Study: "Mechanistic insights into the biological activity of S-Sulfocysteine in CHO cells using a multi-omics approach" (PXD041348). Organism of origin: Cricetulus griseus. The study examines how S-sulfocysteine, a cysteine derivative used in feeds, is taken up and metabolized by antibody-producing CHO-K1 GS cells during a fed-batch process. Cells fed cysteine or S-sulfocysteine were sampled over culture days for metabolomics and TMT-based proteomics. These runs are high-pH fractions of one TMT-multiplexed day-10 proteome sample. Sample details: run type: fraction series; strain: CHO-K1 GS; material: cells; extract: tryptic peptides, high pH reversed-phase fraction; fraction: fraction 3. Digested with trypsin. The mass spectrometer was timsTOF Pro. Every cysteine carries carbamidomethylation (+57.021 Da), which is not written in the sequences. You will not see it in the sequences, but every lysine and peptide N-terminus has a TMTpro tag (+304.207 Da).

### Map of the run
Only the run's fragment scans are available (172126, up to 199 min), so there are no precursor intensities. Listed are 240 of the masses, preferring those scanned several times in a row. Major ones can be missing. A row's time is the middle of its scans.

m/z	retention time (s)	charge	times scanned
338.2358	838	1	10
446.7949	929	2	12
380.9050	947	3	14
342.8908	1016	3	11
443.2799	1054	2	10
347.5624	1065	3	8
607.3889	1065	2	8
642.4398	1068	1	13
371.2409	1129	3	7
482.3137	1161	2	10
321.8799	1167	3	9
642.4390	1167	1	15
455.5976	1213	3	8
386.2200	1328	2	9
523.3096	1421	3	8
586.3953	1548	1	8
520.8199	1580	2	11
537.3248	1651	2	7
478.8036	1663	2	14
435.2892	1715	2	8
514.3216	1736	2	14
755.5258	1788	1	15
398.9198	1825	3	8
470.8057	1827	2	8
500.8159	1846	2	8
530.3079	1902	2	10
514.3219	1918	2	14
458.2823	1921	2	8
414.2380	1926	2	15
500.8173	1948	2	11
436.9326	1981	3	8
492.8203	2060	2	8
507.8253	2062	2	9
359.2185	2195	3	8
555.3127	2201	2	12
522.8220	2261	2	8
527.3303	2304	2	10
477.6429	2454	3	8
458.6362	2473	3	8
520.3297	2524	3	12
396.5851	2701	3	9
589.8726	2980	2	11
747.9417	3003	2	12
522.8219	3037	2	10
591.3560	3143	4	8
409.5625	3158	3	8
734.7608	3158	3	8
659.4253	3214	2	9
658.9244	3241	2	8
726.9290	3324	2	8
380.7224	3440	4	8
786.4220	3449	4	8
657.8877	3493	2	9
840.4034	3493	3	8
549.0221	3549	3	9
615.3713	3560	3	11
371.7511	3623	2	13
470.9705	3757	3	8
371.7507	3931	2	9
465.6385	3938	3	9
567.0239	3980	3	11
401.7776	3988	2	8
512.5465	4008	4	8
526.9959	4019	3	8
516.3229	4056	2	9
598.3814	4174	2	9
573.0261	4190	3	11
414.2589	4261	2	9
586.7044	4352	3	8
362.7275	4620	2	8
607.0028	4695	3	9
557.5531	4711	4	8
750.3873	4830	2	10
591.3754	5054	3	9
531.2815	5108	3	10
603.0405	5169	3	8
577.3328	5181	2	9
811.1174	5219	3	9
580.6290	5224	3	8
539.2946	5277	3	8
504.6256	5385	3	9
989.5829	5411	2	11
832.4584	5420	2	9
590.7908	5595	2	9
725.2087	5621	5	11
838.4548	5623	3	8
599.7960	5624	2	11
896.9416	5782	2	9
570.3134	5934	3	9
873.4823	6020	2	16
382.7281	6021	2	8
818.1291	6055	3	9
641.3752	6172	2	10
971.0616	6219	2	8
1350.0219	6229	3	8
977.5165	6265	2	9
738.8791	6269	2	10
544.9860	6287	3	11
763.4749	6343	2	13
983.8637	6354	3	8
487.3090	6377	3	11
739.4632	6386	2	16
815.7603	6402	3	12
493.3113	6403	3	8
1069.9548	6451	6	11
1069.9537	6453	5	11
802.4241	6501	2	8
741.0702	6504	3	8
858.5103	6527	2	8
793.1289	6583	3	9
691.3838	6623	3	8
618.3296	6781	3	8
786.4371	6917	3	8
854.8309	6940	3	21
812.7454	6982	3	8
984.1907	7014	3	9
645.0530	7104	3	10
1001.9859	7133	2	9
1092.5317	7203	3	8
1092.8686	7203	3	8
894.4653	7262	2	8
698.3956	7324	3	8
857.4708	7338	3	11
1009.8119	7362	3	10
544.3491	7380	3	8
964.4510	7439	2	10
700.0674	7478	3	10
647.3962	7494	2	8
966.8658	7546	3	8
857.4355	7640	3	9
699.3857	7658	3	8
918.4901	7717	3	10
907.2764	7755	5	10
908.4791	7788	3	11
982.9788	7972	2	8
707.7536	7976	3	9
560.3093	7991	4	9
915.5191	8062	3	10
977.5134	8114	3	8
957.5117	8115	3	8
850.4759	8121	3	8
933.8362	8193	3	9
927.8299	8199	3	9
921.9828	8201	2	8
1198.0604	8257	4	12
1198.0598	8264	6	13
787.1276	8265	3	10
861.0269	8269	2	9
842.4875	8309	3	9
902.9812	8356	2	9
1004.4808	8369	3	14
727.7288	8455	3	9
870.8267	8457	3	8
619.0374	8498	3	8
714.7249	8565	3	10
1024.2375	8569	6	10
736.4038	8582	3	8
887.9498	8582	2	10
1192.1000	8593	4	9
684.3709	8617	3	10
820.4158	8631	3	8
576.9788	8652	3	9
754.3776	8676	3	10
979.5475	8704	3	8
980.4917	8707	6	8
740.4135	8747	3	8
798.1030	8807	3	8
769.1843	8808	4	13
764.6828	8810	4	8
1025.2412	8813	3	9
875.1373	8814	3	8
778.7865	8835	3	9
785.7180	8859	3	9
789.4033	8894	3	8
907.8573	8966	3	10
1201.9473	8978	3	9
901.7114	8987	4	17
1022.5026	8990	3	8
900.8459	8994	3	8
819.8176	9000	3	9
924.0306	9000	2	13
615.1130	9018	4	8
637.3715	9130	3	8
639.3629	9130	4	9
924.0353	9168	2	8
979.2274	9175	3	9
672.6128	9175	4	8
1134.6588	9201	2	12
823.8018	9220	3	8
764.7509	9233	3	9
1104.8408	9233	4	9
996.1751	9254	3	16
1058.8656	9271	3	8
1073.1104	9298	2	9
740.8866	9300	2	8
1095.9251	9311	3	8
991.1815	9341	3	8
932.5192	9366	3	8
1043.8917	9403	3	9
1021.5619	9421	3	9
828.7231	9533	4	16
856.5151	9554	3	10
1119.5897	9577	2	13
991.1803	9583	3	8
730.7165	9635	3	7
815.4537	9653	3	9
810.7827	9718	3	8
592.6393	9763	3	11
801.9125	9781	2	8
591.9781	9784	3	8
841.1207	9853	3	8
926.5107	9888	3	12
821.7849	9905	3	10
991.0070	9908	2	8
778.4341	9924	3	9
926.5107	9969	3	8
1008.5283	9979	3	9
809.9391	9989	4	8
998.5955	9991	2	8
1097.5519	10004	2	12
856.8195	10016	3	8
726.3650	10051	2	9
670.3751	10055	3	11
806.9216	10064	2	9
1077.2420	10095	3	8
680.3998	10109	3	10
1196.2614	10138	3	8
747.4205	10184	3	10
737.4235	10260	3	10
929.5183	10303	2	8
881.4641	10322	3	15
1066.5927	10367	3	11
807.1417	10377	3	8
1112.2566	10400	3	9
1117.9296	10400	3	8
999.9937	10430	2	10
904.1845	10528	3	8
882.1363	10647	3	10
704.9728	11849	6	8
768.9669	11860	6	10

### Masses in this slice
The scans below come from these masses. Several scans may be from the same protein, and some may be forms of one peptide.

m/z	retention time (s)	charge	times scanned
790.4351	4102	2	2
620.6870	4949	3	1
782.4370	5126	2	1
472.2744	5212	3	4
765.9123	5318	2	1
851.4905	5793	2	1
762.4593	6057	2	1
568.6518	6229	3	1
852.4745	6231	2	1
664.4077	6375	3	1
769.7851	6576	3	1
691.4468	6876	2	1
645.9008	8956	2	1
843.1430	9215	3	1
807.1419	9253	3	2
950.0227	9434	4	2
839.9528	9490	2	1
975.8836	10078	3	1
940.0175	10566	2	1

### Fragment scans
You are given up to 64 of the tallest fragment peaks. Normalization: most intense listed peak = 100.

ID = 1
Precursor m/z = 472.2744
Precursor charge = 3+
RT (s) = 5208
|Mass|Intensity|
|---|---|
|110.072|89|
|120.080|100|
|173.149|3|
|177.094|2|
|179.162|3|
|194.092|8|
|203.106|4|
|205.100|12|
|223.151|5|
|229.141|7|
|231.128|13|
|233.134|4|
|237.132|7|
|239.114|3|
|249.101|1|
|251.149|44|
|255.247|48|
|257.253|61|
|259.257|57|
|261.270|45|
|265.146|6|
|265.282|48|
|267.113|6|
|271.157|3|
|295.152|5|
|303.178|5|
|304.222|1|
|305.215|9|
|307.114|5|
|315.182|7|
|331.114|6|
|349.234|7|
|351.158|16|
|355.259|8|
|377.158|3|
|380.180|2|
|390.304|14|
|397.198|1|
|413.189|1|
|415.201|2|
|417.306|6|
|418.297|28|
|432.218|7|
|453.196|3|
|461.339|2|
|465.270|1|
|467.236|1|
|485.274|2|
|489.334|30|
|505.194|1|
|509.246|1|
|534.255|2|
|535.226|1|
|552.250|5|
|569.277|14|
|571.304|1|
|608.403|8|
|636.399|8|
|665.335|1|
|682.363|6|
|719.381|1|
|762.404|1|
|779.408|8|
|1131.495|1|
Proposed sequence: IAFPLHEQR
Probability: 99%
From: Lon protease homolog, mitochondrial (Lonp1, A0A9J7G0I4)
Annotation: 110.072 imm(H), 120.080 imm(F), 251.149 int LH, 303.178 y2, 305.215 whole tag, 390.304 a1, 418.297 b1, 432.218 y3, 461.339 a2, 489.334 b2, 552.250 y4-NH3, 569.277 y4, 608.403 a3, 636.399 b3, 665.335 y5-NH3, 682.363 y5, 779.408 y6

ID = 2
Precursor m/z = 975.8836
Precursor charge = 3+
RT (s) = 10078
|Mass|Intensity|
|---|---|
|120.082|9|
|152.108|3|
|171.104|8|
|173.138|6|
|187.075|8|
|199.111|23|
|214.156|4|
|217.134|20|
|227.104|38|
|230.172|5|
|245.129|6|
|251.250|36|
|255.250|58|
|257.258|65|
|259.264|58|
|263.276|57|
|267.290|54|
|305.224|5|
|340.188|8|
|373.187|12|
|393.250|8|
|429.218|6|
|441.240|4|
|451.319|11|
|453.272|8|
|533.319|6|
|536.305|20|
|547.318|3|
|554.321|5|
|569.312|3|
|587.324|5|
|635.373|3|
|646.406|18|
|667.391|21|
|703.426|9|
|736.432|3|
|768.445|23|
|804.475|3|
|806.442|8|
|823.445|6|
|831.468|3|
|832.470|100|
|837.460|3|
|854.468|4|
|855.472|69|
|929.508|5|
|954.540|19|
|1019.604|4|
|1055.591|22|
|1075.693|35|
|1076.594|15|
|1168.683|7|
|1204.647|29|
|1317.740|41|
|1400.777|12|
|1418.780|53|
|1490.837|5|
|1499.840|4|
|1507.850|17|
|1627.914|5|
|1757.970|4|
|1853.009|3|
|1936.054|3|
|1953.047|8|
Proposed sequence: EVLGEPFQLTPEILTVSTESK
Probability: 99%
From: Oncostatin-M-specific receptor subunit beta (Osmr, A0A9J7JFG1)
Annotation: 120.082 imm(F), 217.134 int PF-CO, 227.104 int EP, 245.129 int PF, 340.188 int PEI, 373.187 int PFQ, 451.319 y1, 453.272 int PEIL, 533.319 b2, 554.321 int PEILT, 646.406 b3, 667.391 y3, 703.426 b4, 768.445 y4, 804.475 a5, 831.468 y20³⁺, 832.470 b5, 837.460 y5-H2O, 855.472 y5, 929.508 b6, 954.540 y6, 1055.591 y7, 1076.594 b7, 1168.683 y8, 1204.647 b8, 1317.740 b9, 1400.777 b10-H2O, 1418.780 b10, 1490.837 y11-NH3, 1507.850 y11, 1757.970 b13, 1853.009 b14-H2O

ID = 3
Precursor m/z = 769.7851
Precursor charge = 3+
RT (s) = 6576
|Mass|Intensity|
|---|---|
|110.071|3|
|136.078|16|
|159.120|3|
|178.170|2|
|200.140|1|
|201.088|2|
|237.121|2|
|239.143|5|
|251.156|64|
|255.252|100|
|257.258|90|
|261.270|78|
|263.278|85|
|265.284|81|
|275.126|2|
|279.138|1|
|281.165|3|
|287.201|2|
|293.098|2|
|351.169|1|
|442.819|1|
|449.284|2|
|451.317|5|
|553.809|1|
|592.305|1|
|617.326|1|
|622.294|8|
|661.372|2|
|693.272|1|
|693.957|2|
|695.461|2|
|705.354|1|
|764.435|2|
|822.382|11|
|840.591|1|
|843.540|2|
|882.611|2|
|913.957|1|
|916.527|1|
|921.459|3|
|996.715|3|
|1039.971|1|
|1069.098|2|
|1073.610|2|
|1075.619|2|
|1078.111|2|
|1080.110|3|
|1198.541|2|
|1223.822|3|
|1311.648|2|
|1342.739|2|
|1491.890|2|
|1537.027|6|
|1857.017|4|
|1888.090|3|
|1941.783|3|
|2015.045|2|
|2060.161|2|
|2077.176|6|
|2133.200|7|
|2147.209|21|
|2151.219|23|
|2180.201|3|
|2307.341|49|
Proposed sequence: DSDAEVYNIIKK
Probability: 90%
From: Serine hydroxymethyltransferase (A0A8C2MT29)
Annotation: 136.078 imm(Y), 451.317 y1, 622.294 b3, 693.957 y6²⁺, 822.382 b5, 843.540 y9²⁺, 921.459 b6, 996.715 y3, 1198.541 b8, 1223.822 y5, 1311.648 b9, 1857.017 b11, 1888.090 y11, 2307.341 precursor

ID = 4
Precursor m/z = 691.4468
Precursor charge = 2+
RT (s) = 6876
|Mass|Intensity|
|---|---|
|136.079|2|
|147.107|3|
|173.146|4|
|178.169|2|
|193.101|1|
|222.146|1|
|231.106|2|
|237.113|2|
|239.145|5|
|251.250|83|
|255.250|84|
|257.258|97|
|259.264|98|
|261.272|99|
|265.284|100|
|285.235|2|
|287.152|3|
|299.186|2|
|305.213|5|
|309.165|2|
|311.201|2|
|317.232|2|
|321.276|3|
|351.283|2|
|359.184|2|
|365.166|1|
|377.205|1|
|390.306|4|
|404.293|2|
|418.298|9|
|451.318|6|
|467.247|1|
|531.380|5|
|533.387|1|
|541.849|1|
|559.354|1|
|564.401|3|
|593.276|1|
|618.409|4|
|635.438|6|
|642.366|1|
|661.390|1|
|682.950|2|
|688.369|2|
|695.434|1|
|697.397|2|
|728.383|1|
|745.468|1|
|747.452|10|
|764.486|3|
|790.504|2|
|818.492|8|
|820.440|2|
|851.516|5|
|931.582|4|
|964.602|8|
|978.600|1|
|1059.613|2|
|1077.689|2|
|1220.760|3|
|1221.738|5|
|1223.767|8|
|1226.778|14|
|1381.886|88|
Proposed sequence: ILSEALK
Probability: 90%
From: Serine hydroxymethyltransferase (A0A8C2MT29)
Annotation: 305.213 whole tag, 390.306 a1, 418.298 b1, 451.318 y1, 531.380 b2, 564.401 y2, 618.409 b3, 635.438 y3, 747.452 b4, 764.486 y4, 818.492 b5, 851.516 y5, 931.582 b6, 964.602 y6, 1381.886 precursor

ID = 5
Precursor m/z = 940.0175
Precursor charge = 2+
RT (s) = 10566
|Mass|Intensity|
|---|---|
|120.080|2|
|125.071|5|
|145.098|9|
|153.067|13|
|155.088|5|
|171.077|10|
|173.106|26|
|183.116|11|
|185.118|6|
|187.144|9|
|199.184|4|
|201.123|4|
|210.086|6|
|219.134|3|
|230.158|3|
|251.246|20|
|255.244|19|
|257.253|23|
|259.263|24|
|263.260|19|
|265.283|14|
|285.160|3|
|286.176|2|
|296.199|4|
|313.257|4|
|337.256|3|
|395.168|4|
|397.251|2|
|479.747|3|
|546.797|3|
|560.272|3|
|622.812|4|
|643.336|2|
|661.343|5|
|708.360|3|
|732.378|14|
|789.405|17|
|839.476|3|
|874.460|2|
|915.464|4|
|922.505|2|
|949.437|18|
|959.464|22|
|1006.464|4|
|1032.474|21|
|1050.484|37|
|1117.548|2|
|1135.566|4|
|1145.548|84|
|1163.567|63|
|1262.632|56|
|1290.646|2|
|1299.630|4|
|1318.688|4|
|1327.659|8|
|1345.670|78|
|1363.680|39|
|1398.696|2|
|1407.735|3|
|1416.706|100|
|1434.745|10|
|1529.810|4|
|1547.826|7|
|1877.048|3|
Proposed sequence: DGPSAGCTIVTALLSL
Probability: 90%
From: Lon protease homolog, mitochondrial (Lonp1, A0A9J7G0I4)
Annotation: 201.123 y2-H2O, 219.134 y2, 286.176 int TAL, 643.336 b4-H2O, 661.343 b4, 732.378 b5, 789.405 b6, 949.437 b7, 1032.474 b8-H2O, 1050.484 b8, 1135.566 a9, 1145.548 b9-H2O, 1163.567 b9, 1262.632 b10, 1345.670 b11-H2O, 1363.680 b11, 1416.706 b12-H2O, 1529.810 b13-H2O

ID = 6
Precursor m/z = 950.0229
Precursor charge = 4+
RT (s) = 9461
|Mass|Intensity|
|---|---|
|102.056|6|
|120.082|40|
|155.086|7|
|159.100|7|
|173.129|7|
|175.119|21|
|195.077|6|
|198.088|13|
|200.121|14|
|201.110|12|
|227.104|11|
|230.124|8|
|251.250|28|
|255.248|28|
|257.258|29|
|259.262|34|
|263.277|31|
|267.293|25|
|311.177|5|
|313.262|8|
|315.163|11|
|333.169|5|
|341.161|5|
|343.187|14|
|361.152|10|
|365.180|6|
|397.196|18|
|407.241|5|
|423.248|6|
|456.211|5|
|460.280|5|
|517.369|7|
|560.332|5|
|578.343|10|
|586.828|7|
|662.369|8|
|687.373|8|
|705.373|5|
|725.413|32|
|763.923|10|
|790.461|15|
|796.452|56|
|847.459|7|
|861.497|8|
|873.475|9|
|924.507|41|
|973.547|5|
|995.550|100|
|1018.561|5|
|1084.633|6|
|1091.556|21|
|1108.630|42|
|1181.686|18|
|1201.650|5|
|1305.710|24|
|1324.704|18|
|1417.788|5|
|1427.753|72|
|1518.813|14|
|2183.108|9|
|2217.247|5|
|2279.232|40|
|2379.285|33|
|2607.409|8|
Proposed sequence: IVSGEAETVQVTPENLQDFVGKPVFTVER
Probability: 90%
From: Lon protease homolog, mitochondrial (Lonp1, A0A9J7G0I4)
Annotation: 102.056 imm(E), 120.082 imm(F), 175.119 y1, 517.369 b2, 790.461 b5, 847.459 y7, 861.497 b6, 1018.561 y15-NH3²⁺, 1417.788 b11, 1518.813 b12, 2279.232 y17, 2607.409 y20

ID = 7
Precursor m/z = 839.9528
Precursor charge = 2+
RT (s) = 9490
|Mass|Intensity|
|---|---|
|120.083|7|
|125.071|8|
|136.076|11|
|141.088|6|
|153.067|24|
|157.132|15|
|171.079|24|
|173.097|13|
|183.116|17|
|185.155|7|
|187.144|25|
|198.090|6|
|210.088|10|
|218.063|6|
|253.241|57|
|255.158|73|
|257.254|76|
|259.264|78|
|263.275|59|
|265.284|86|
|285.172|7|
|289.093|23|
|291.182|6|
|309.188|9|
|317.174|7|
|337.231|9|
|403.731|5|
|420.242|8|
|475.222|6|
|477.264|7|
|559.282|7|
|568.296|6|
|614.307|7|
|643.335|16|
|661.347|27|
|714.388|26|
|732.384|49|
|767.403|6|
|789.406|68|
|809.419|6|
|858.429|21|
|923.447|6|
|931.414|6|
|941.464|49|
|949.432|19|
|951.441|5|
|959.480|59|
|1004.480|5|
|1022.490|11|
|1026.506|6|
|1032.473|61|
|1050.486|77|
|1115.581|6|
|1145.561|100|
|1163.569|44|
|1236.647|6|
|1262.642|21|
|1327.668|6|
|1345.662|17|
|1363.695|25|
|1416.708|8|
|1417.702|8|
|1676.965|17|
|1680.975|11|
Against scan 5, the neutral mass is about 200.13 Da lighter. The peaks in common include scan 5's b4, b5, b6, b7, b8, b9, b10 and b11.
Proposed sequence: DGPSAGCTIVTALL
Probability: 99%
From: Lon protease homolog, mitochondrial (Lonp1, A0A9J7G0I4)
Annotation: 420.242 b1, 477.264 b2, 643.335 b4-H2O, 661.347 b4, 732.384 b5, 789.406 b6, 949.432 b7, 1022.490 a8, 1032.473 b8-H2O, 1050.486 b8, 1145.561 b9-H2O, 1163.569 b9, 1262.642 b10, 1345.662 b11-H2O, 1363.695 b11, 1416.708 b12-H2O, 1417.702 b12-H2O+i

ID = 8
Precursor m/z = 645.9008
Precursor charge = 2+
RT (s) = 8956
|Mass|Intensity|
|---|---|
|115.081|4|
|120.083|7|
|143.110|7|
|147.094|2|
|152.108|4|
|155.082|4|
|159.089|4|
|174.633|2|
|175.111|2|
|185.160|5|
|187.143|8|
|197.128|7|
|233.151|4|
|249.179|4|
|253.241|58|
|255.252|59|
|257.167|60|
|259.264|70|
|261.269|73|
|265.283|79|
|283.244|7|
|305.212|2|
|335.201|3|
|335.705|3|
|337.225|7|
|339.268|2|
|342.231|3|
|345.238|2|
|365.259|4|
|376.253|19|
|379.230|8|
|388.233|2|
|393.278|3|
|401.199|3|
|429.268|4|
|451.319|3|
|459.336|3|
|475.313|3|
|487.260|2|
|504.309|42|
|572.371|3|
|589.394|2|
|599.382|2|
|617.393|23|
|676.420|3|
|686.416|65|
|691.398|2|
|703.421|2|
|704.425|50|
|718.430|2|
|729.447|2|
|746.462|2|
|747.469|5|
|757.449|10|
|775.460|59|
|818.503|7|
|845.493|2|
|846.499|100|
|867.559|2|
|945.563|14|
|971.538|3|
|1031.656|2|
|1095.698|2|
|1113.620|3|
Proposed sequence: AQLSAAVLTL
Probability: 99%
From: Lon protease homolog, mitochondrial (Lonp1, A0A9J7G0I4)
Annotation: 233.151 y2, 305.212 whole tag, 376.253 b1, 504.309 b2, 589.394 a3, 599.382 b3-H2O, 617.393 b3, 686.416 b4-H2O, 704.425 b4, 747.469 a5, 757.449 b5-H2O, 775.460 b5, 818.503 a6, 846.499 b6, 945.563 b7

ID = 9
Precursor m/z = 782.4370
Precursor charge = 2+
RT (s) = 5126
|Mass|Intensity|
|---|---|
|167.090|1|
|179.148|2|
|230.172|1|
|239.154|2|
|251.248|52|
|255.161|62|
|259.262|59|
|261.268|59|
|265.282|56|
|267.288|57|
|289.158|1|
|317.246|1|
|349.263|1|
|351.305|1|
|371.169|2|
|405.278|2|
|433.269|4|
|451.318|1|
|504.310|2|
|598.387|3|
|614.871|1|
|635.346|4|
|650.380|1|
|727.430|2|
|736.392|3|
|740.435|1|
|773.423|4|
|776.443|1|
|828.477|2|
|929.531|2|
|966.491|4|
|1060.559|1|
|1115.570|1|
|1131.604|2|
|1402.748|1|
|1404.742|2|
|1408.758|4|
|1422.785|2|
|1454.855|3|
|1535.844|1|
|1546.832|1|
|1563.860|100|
Proposed sequence: QAMTTEFK
Probability: 90%
From: Serine hydroxymethyltransferase (A0A8C2MT29)
Annotation: 405.278 a1, 433.269 b1, 451.318 y1, 504.310 b2, 598.387 y2, 635.346 b3, 727.430 y3, 736.392 b4, 773.423 precursor-H2O²⁺, 828.477 y4, 929.531 y5, 966.491 b6, 1060.559 y6, 1131.604 y7, 1563.860 precursor

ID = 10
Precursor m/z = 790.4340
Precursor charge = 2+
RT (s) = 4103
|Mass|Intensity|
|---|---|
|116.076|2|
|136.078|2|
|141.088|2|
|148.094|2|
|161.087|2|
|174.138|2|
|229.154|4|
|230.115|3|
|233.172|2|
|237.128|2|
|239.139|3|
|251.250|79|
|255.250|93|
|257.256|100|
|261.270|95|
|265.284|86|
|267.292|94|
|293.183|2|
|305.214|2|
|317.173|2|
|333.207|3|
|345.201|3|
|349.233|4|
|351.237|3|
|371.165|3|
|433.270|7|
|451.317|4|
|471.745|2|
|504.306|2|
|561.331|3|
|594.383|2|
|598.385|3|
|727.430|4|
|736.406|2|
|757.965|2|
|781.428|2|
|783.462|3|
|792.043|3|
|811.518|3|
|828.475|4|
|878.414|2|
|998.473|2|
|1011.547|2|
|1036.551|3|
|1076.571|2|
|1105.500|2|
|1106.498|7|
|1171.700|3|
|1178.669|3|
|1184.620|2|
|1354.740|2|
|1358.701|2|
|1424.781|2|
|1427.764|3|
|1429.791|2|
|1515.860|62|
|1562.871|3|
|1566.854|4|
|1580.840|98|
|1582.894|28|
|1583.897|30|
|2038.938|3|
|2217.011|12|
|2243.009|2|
Relative to scan 9, the neutral mass is about 15.99 Da heavier. Shared peaks include scan 9's b1, b2, y1, y2, y3 and y4.
Proposed sequence: QAM(ox)TTEFK
Probability: 90%
From: Serine hydroxymethyltransferase (A0A8C2MT29)
Annotation: 305.214 whole tag, 433.270 b1, 451.317 y1, 504.306 b2, 598.385 y2, 727.430 y3, 781.428 precursor-H2O²⁺, 828.475 y4

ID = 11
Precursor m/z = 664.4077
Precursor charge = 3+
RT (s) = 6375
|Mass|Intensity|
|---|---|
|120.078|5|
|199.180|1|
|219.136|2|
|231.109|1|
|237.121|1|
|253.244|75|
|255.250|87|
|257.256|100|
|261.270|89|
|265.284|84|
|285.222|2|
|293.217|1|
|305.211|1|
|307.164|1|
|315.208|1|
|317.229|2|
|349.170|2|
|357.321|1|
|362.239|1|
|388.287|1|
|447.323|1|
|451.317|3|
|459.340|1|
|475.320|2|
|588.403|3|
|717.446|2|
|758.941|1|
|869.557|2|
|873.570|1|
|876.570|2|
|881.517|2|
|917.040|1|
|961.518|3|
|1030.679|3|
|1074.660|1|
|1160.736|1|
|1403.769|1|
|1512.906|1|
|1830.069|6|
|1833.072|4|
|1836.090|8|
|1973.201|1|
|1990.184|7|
Proposed sequence: GLLEEDFKK
Probability: 90%
From: Serine hydroxymethyltransferase (A0A8C2MT29)
Annotation: 120.078 imm(F), 362.239 b1, 447.323 a2, 451.317 y1, 475.320 b2, 588.403 b3, 717.446 b4, 758.941 y7²⁺, 961.518 b6, 1030.679 y3

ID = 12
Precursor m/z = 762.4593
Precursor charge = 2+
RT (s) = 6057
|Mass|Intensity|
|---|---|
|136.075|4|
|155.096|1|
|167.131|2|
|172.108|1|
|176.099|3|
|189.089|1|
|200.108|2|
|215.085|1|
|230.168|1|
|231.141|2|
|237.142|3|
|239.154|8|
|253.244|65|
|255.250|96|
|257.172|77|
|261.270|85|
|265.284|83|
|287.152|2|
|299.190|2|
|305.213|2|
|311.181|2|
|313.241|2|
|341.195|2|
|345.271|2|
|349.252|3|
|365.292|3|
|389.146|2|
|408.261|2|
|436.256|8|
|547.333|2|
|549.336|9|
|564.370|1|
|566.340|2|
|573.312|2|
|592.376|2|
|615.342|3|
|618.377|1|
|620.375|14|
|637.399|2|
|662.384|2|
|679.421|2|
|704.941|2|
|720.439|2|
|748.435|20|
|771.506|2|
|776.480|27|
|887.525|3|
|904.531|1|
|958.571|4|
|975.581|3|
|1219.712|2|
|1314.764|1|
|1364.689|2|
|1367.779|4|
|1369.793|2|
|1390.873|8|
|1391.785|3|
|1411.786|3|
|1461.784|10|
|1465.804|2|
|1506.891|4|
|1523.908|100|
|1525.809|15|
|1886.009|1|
Proposed sequence: MLAQPLKD
Probability: 90%
From: Serine hydroxymethyltransferase (A0A8C2MT29)
Annotation: 305.213 whole tag, 408.261 a1, 436.256 b1, 549.336 b2, 566.340 y2, 592.376 a3, 620.375 b3, 679.421 y3, 720.439 a4, 748.435 b4, 776.480 y4, 887.525 y5-NH3, 904.531 y5, 958.571 b6, 975.581 y6, 1390.873 b7, 1523.908 precursor

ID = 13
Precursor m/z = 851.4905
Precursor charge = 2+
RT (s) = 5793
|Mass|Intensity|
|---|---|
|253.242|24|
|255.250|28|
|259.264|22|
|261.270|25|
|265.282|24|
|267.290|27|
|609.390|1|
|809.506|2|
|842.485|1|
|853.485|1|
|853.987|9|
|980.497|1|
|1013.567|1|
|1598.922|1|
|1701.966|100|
Proposed sequence: AMTGEVSLTGK
Probability: 85%
Lower-ranked matches: something else (15%)
From: Lon protease homolog, mitochondrial (Lonp1, A0A9J7G0I4)
Annotation: 609.390 y3, 809.506 y5, 842.485 precursor-H2O²⁺, 980.497 b7, 1701.966 precursor

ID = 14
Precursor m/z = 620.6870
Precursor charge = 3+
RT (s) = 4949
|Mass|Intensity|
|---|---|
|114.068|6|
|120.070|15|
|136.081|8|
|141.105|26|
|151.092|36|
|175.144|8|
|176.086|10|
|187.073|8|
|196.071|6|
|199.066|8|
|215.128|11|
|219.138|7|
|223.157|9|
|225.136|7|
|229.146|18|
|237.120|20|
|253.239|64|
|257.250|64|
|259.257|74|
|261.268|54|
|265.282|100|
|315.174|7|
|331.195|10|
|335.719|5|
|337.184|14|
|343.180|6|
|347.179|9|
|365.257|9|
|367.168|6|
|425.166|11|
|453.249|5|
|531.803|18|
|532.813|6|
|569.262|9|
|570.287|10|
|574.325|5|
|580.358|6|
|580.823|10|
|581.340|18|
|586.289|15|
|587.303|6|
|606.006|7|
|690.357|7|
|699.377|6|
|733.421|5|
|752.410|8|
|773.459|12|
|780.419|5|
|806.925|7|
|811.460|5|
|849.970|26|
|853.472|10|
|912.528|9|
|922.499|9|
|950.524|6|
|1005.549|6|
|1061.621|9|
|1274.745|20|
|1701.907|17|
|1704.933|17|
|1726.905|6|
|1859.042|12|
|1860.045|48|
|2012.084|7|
Proposed sequence: RAGVTCIVLPAENR
Probability: 60%
Lower-ranked matches: something else (40%)
From: Lon protease homolog, mitochondrial (Lonp1, A0A9J7G0I4), if the peptide is right
Annotation: 335.719 b4-H2O²⁺, 531.803 b7²⁺, 569.262 y5-NH3, 581.340 b8²⁺, 586.289 y5, 699.377 y6, 780.419 y7-H2O, 1274.745 b9, 1860.045 precursor

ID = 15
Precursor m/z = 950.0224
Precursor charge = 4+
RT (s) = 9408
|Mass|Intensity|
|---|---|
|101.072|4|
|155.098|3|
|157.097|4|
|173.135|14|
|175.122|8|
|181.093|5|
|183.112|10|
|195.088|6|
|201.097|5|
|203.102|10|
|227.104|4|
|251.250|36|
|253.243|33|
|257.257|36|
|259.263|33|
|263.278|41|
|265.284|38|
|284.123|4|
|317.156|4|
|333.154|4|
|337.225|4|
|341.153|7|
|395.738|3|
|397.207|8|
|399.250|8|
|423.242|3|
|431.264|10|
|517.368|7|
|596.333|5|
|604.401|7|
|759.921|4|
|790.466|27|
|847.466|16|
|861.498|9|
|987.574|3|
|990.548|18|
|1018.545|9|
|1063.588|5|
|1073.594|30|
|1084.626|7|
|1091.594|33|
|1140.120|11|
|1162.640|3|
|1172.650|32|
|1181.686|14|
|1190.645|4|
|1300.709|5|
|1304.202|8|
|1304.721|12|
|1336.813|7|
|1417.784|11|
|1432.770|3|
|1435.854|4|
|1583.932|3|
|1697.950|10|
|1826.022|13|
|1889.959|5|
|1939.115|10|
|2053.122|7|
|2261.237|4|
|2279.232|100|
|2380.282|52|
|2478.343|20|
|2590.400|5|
The same precursor as scan 6. Recurring here: that scan's b2, b5, b6, b11, y1, y7 and y17.
Proposed sequence: IVSGEAETVQVTPENLQDFVGKPVFTVER
Probability: 99%
From: Lon protease homolog, mitochondrial (Lonp1, A0A9J7G0I4)
Annotation: 101.072 imm(Q), 157.097 int VG, 175.122 y1, 227.104 int PE, 517.368 b2, 604.401 b3, 790.466 b5, 847.466 y7, 861.498 b6, 990.548 b7, 1018.545 y15-NH3²⁺, 1063.588 a8, 1073.594 b8-H2O, 1091.594 b8, 1140.120 y17²⁺, 1172.650 b9-H2O, 1190.645 b9, 1300.709 b10-H2O, 1304.202 y20²⁺, 1336.813 y9, 1417.784 b11, 1435.854 y10, 1697.950 y12, 1826.022 y13, 1939.115 y14, 2053.122 y15, 2261.237 y17-H2O, 2279.232 y17, 2380.282 y18, 2590.400 y20-NH3

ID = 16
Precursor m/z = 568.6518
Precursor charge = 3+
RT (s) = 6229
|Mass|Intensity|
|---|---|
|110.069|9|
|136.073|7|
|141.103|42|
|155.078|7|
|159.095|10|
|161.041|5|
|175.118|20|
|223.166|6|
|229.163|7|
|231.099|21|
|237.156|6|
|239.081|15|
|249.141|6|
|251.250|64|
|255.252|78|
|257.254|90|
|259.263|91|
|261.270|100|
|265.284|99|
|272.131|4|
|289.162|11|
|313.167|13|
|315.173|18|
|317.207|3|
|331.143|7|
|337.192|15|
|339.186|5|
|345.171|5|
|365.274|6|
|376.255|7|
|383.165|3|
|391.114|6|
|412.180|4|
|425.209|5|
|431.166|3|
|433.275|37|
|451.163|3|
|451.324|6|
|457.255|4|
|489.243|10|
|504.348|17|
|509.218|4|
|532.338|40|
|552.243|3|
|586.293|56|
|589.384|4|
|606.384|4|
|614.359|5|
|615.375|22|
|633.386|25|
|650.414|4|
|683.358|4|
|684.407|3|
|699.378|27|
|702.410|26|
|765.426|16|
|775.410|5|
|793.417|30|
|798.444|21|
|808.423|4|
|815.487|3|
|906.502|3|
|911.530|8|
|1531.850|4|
Proposed sequence: AGVTCIVLPAENR
Probability: 99%
From: Lon protease homolog, mitochondrial (Lonp1, A0A9J7G0I4)
Annotation: 175.118 y1, 272.131 y2-NH3, 289.162 y2, 376.255 b1, 412.180 int PAEN, 433.275 b2, 489.243 y4, 504.348 a3, 532.338 b3, 586.293 y5, 615.375 b4-H2O, 633.386 b4, 699.378 y6, 765.426 a5, 775.410 b5-H2O, 793.417 b5, 798.444 y7, 906.502 b6, 911.530 y8

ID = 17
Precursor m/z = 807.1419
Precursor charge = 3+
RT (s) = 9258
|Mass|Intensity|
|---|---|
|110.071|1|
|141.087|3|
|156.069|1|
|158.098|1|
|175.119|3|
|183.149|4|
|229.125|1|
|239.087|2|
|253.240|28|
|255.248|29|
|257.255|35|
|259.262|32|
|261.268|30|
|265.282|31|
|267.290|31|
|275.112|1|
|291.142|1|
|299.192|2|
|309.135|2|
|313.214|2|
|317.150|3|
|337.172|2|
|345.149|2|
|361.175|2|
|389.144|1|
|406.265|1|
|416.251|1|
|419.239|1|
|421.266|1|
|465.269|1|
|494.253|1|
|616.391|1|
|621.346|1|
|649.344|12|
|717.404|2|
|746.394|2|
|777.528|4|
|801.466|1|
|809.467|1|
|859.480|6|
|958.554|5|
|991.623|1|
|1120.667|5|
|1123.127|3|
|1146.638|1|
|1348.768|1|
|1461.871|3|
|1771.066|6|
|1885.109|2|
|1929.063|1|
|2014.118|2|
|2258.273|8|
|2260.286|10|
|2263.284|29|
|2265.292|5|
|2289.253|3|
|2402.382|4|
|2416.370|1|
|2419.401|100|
Proposed sequence: TENPLVLIDEVDKIGR
Probability: 90%
From: Lon protease homolog, mitochondrial (Lonp1, A0A9J7G0I4)
Annotation: 175.119 y1, 406.265 b1, 621.346 a3, 649.344 b3, 746.394 b4, 777.528 y4, 801.466 precursor-NH3³⁺, 859.480 b5, 958.554 b6, 991.623 y6, 1120.667 y7, 1348.768 y9, 1461.871 y10, 1771.066 y13, 1885.109 y14, 2014.118 y15, 2419.401 precursor

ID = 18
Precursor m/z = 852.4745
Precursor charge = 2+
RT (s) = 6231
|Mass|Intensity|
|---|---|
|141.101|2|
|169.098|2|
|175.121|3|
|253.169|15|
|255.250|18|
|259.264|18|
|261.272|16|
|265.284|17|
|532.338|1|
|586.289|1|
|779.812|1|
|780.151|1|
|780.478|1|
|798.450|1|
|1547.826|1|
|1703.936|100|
The same neutral mass as scan 16, in a different charge state and at about the same time. Recurring here: scan 16's b3, y1, y5 and y7.
Proposed sequence: AGVTCIVLPAENR
Probability: 90%
From: Lon protease homolog, mitochondrial (Lonp1, A0A9J7G0I4)
Annotation: 175.121 y1, 532.338 b3, 586.289 y5, 798.450 y7, 1703.936 precursor

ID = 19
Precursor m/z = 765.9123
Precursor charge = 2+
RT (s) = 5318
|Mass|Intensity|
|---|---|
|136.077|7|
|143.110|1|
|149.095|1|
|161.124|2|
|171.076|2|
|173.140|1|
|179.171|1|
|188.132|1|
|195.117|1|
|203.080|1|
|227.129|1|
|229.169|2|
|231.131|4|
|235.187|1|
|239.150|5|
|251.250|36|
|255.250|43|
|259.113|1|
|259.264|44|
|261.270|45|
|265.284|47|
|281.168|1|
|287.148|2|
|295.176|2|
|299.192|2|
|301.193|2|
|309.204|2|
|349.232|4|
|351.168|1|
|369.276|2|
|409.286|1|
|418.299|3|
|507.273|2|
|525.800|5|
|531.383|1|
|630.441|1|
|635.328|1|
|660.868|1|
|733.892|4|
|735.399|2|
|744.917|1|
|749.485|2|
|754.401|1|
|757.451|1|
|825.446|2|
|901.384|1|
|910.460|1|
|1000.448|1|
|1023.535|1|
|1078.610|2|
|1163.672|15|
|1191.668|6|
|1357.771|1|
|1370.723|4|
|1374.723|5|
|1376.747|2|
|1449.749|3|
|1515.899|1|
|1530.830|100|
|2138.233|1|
Proposed sequence: unassigned

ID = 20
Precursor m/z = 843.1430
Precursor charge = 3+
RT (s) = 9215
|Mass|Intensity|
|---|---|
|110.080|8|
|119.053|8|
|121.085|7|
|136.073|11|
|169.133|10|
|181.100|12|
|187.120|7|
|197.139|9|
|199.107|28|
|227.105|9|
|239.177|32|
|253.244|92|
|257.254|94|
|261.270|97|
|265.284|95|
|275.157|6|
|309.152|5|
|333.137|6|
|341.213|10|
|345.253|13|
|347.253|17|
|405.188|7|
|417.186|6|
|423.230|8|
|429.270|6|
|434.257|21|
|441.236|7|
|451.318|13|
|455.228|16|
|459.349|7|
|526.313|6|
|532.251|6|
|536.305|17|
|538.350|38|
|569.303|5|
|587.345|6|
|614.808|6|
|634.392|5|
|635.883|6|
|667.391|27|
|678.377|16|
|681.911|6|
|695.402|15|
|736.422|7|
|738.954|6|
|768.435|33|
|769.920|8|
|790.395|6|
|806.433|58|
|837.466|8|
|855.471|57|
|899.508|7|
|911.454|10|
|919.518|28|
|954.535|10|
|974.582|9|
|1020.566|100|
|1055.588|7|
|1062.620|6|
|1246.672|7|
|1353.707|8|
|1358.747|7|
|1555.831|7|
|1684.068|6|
Against scan 2, this peptide measures about 398.22 Da lighter. Shared peaks include scan 2's y1, y3, y4, y5, y6 and y7. Shifted by that mass: that scan's b5 to 434.257 (b1 here), b7 to 678.377 (b3 here), b8 to 806.433 (b4 here), b9 to 919.518 (b5 here), b10 to 1020.566 (b6 here).
Proposed sequence: EPFQLTPEILTVSTESK
Probability: 99%
From: Oncostatin-M-specific receptor subunit beta (Osmr, A0A9J7JFG1)
Annotation: 434.257 b1, 441.236 int LTPE, 451.318 y1, 538.350 y2, 667.391 y3, 678.377 b3, 768.435 y4, 806.433 b4, 837.466 precursor-NH3³⁺, 855.471 y5, 919.518 b5, 954.535 y6, 1020.566 b6, 1055.588 y7

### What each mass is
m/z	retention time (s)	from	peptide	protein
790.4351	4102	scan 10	QAM(ox)TTEFK	Serine hydroxymethyltransferase (A0A8C2MT29)
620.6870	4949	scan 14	RAGVTCIVLPAENR (uncertain)	Lonp1, if the peptide is right
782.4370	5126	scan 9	QAMTTEFK	Serine hydroxymethyltransferase (A0A8C2MT29)
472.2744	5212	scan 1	IAFPLHEQR	Lonp1
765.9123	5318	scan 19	unassigned	-
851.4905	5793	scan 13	AMTGEVSLTGK	Lonp1
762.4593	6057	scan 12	MLAQPLKD	Serine hydroxymethyltransferase (A0A8C2MT29)
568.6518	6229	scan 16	AGVTCIVLPAENR	Lonp1
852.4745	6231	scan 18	AGVTCIVLPAENR	Lonp1
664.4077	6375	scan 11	GLLEEDFKK	Serine hydroxymethyltransferase (A0A8C2MT29)
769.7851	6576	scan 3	DSDAEVYNIIKK	Serine hydroxymethyltransferase (A0A8C2MT29)
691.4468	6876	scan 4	ILSEALK	Serine hydroxymethyltransferase (A0A8C2MT29)
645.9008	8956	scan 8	AQLSAAVLTL	Lonp1
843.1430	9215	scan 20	EPFQLTPEILTVSTESK	Osmr
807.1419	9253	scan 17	TENPLVLIDEVDKIGR	Lonp1
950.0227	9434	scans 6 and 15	IVSGEAETVQVTPENLQDFVGKPVFTVER	Lonp1
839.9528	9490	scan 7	DGPSAGCTIVTALL	Lonp1
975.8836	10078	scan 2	EVLGEPFQLTPEILTVSTESK	Osmr
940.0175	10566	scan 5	DGPSAGCTIVTALLSL	Lonp1

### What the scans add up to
- Scans 1, 5, 6, 7, 8, 13, 15, 16, 17 and 18: 8 peptides of Lon protease homolog, mitochondrial (Lonp1, A0A9J7G0I4). These scans cover residues 582-597, 689-698, 727-755, 852-867, 878-888, 905-917 and 945-953 of its 960 residues. Scan 14 may belong here too.
- Scans 2 and 20: 2 peptides of Oncostatin-M-specific receptor subunit beta (Osmr, A0A9J7JFG1). These scans cover residues 35-55 of its 984 residues.
- Scans 3, 4, 9, 10, 11 and 12: 5 peptides of Serine hydroxymethyltransferase (A0A8C2MT29). These scans cover residues 16-34, 313-320, 332-338 and 407-415 of its 479 residues.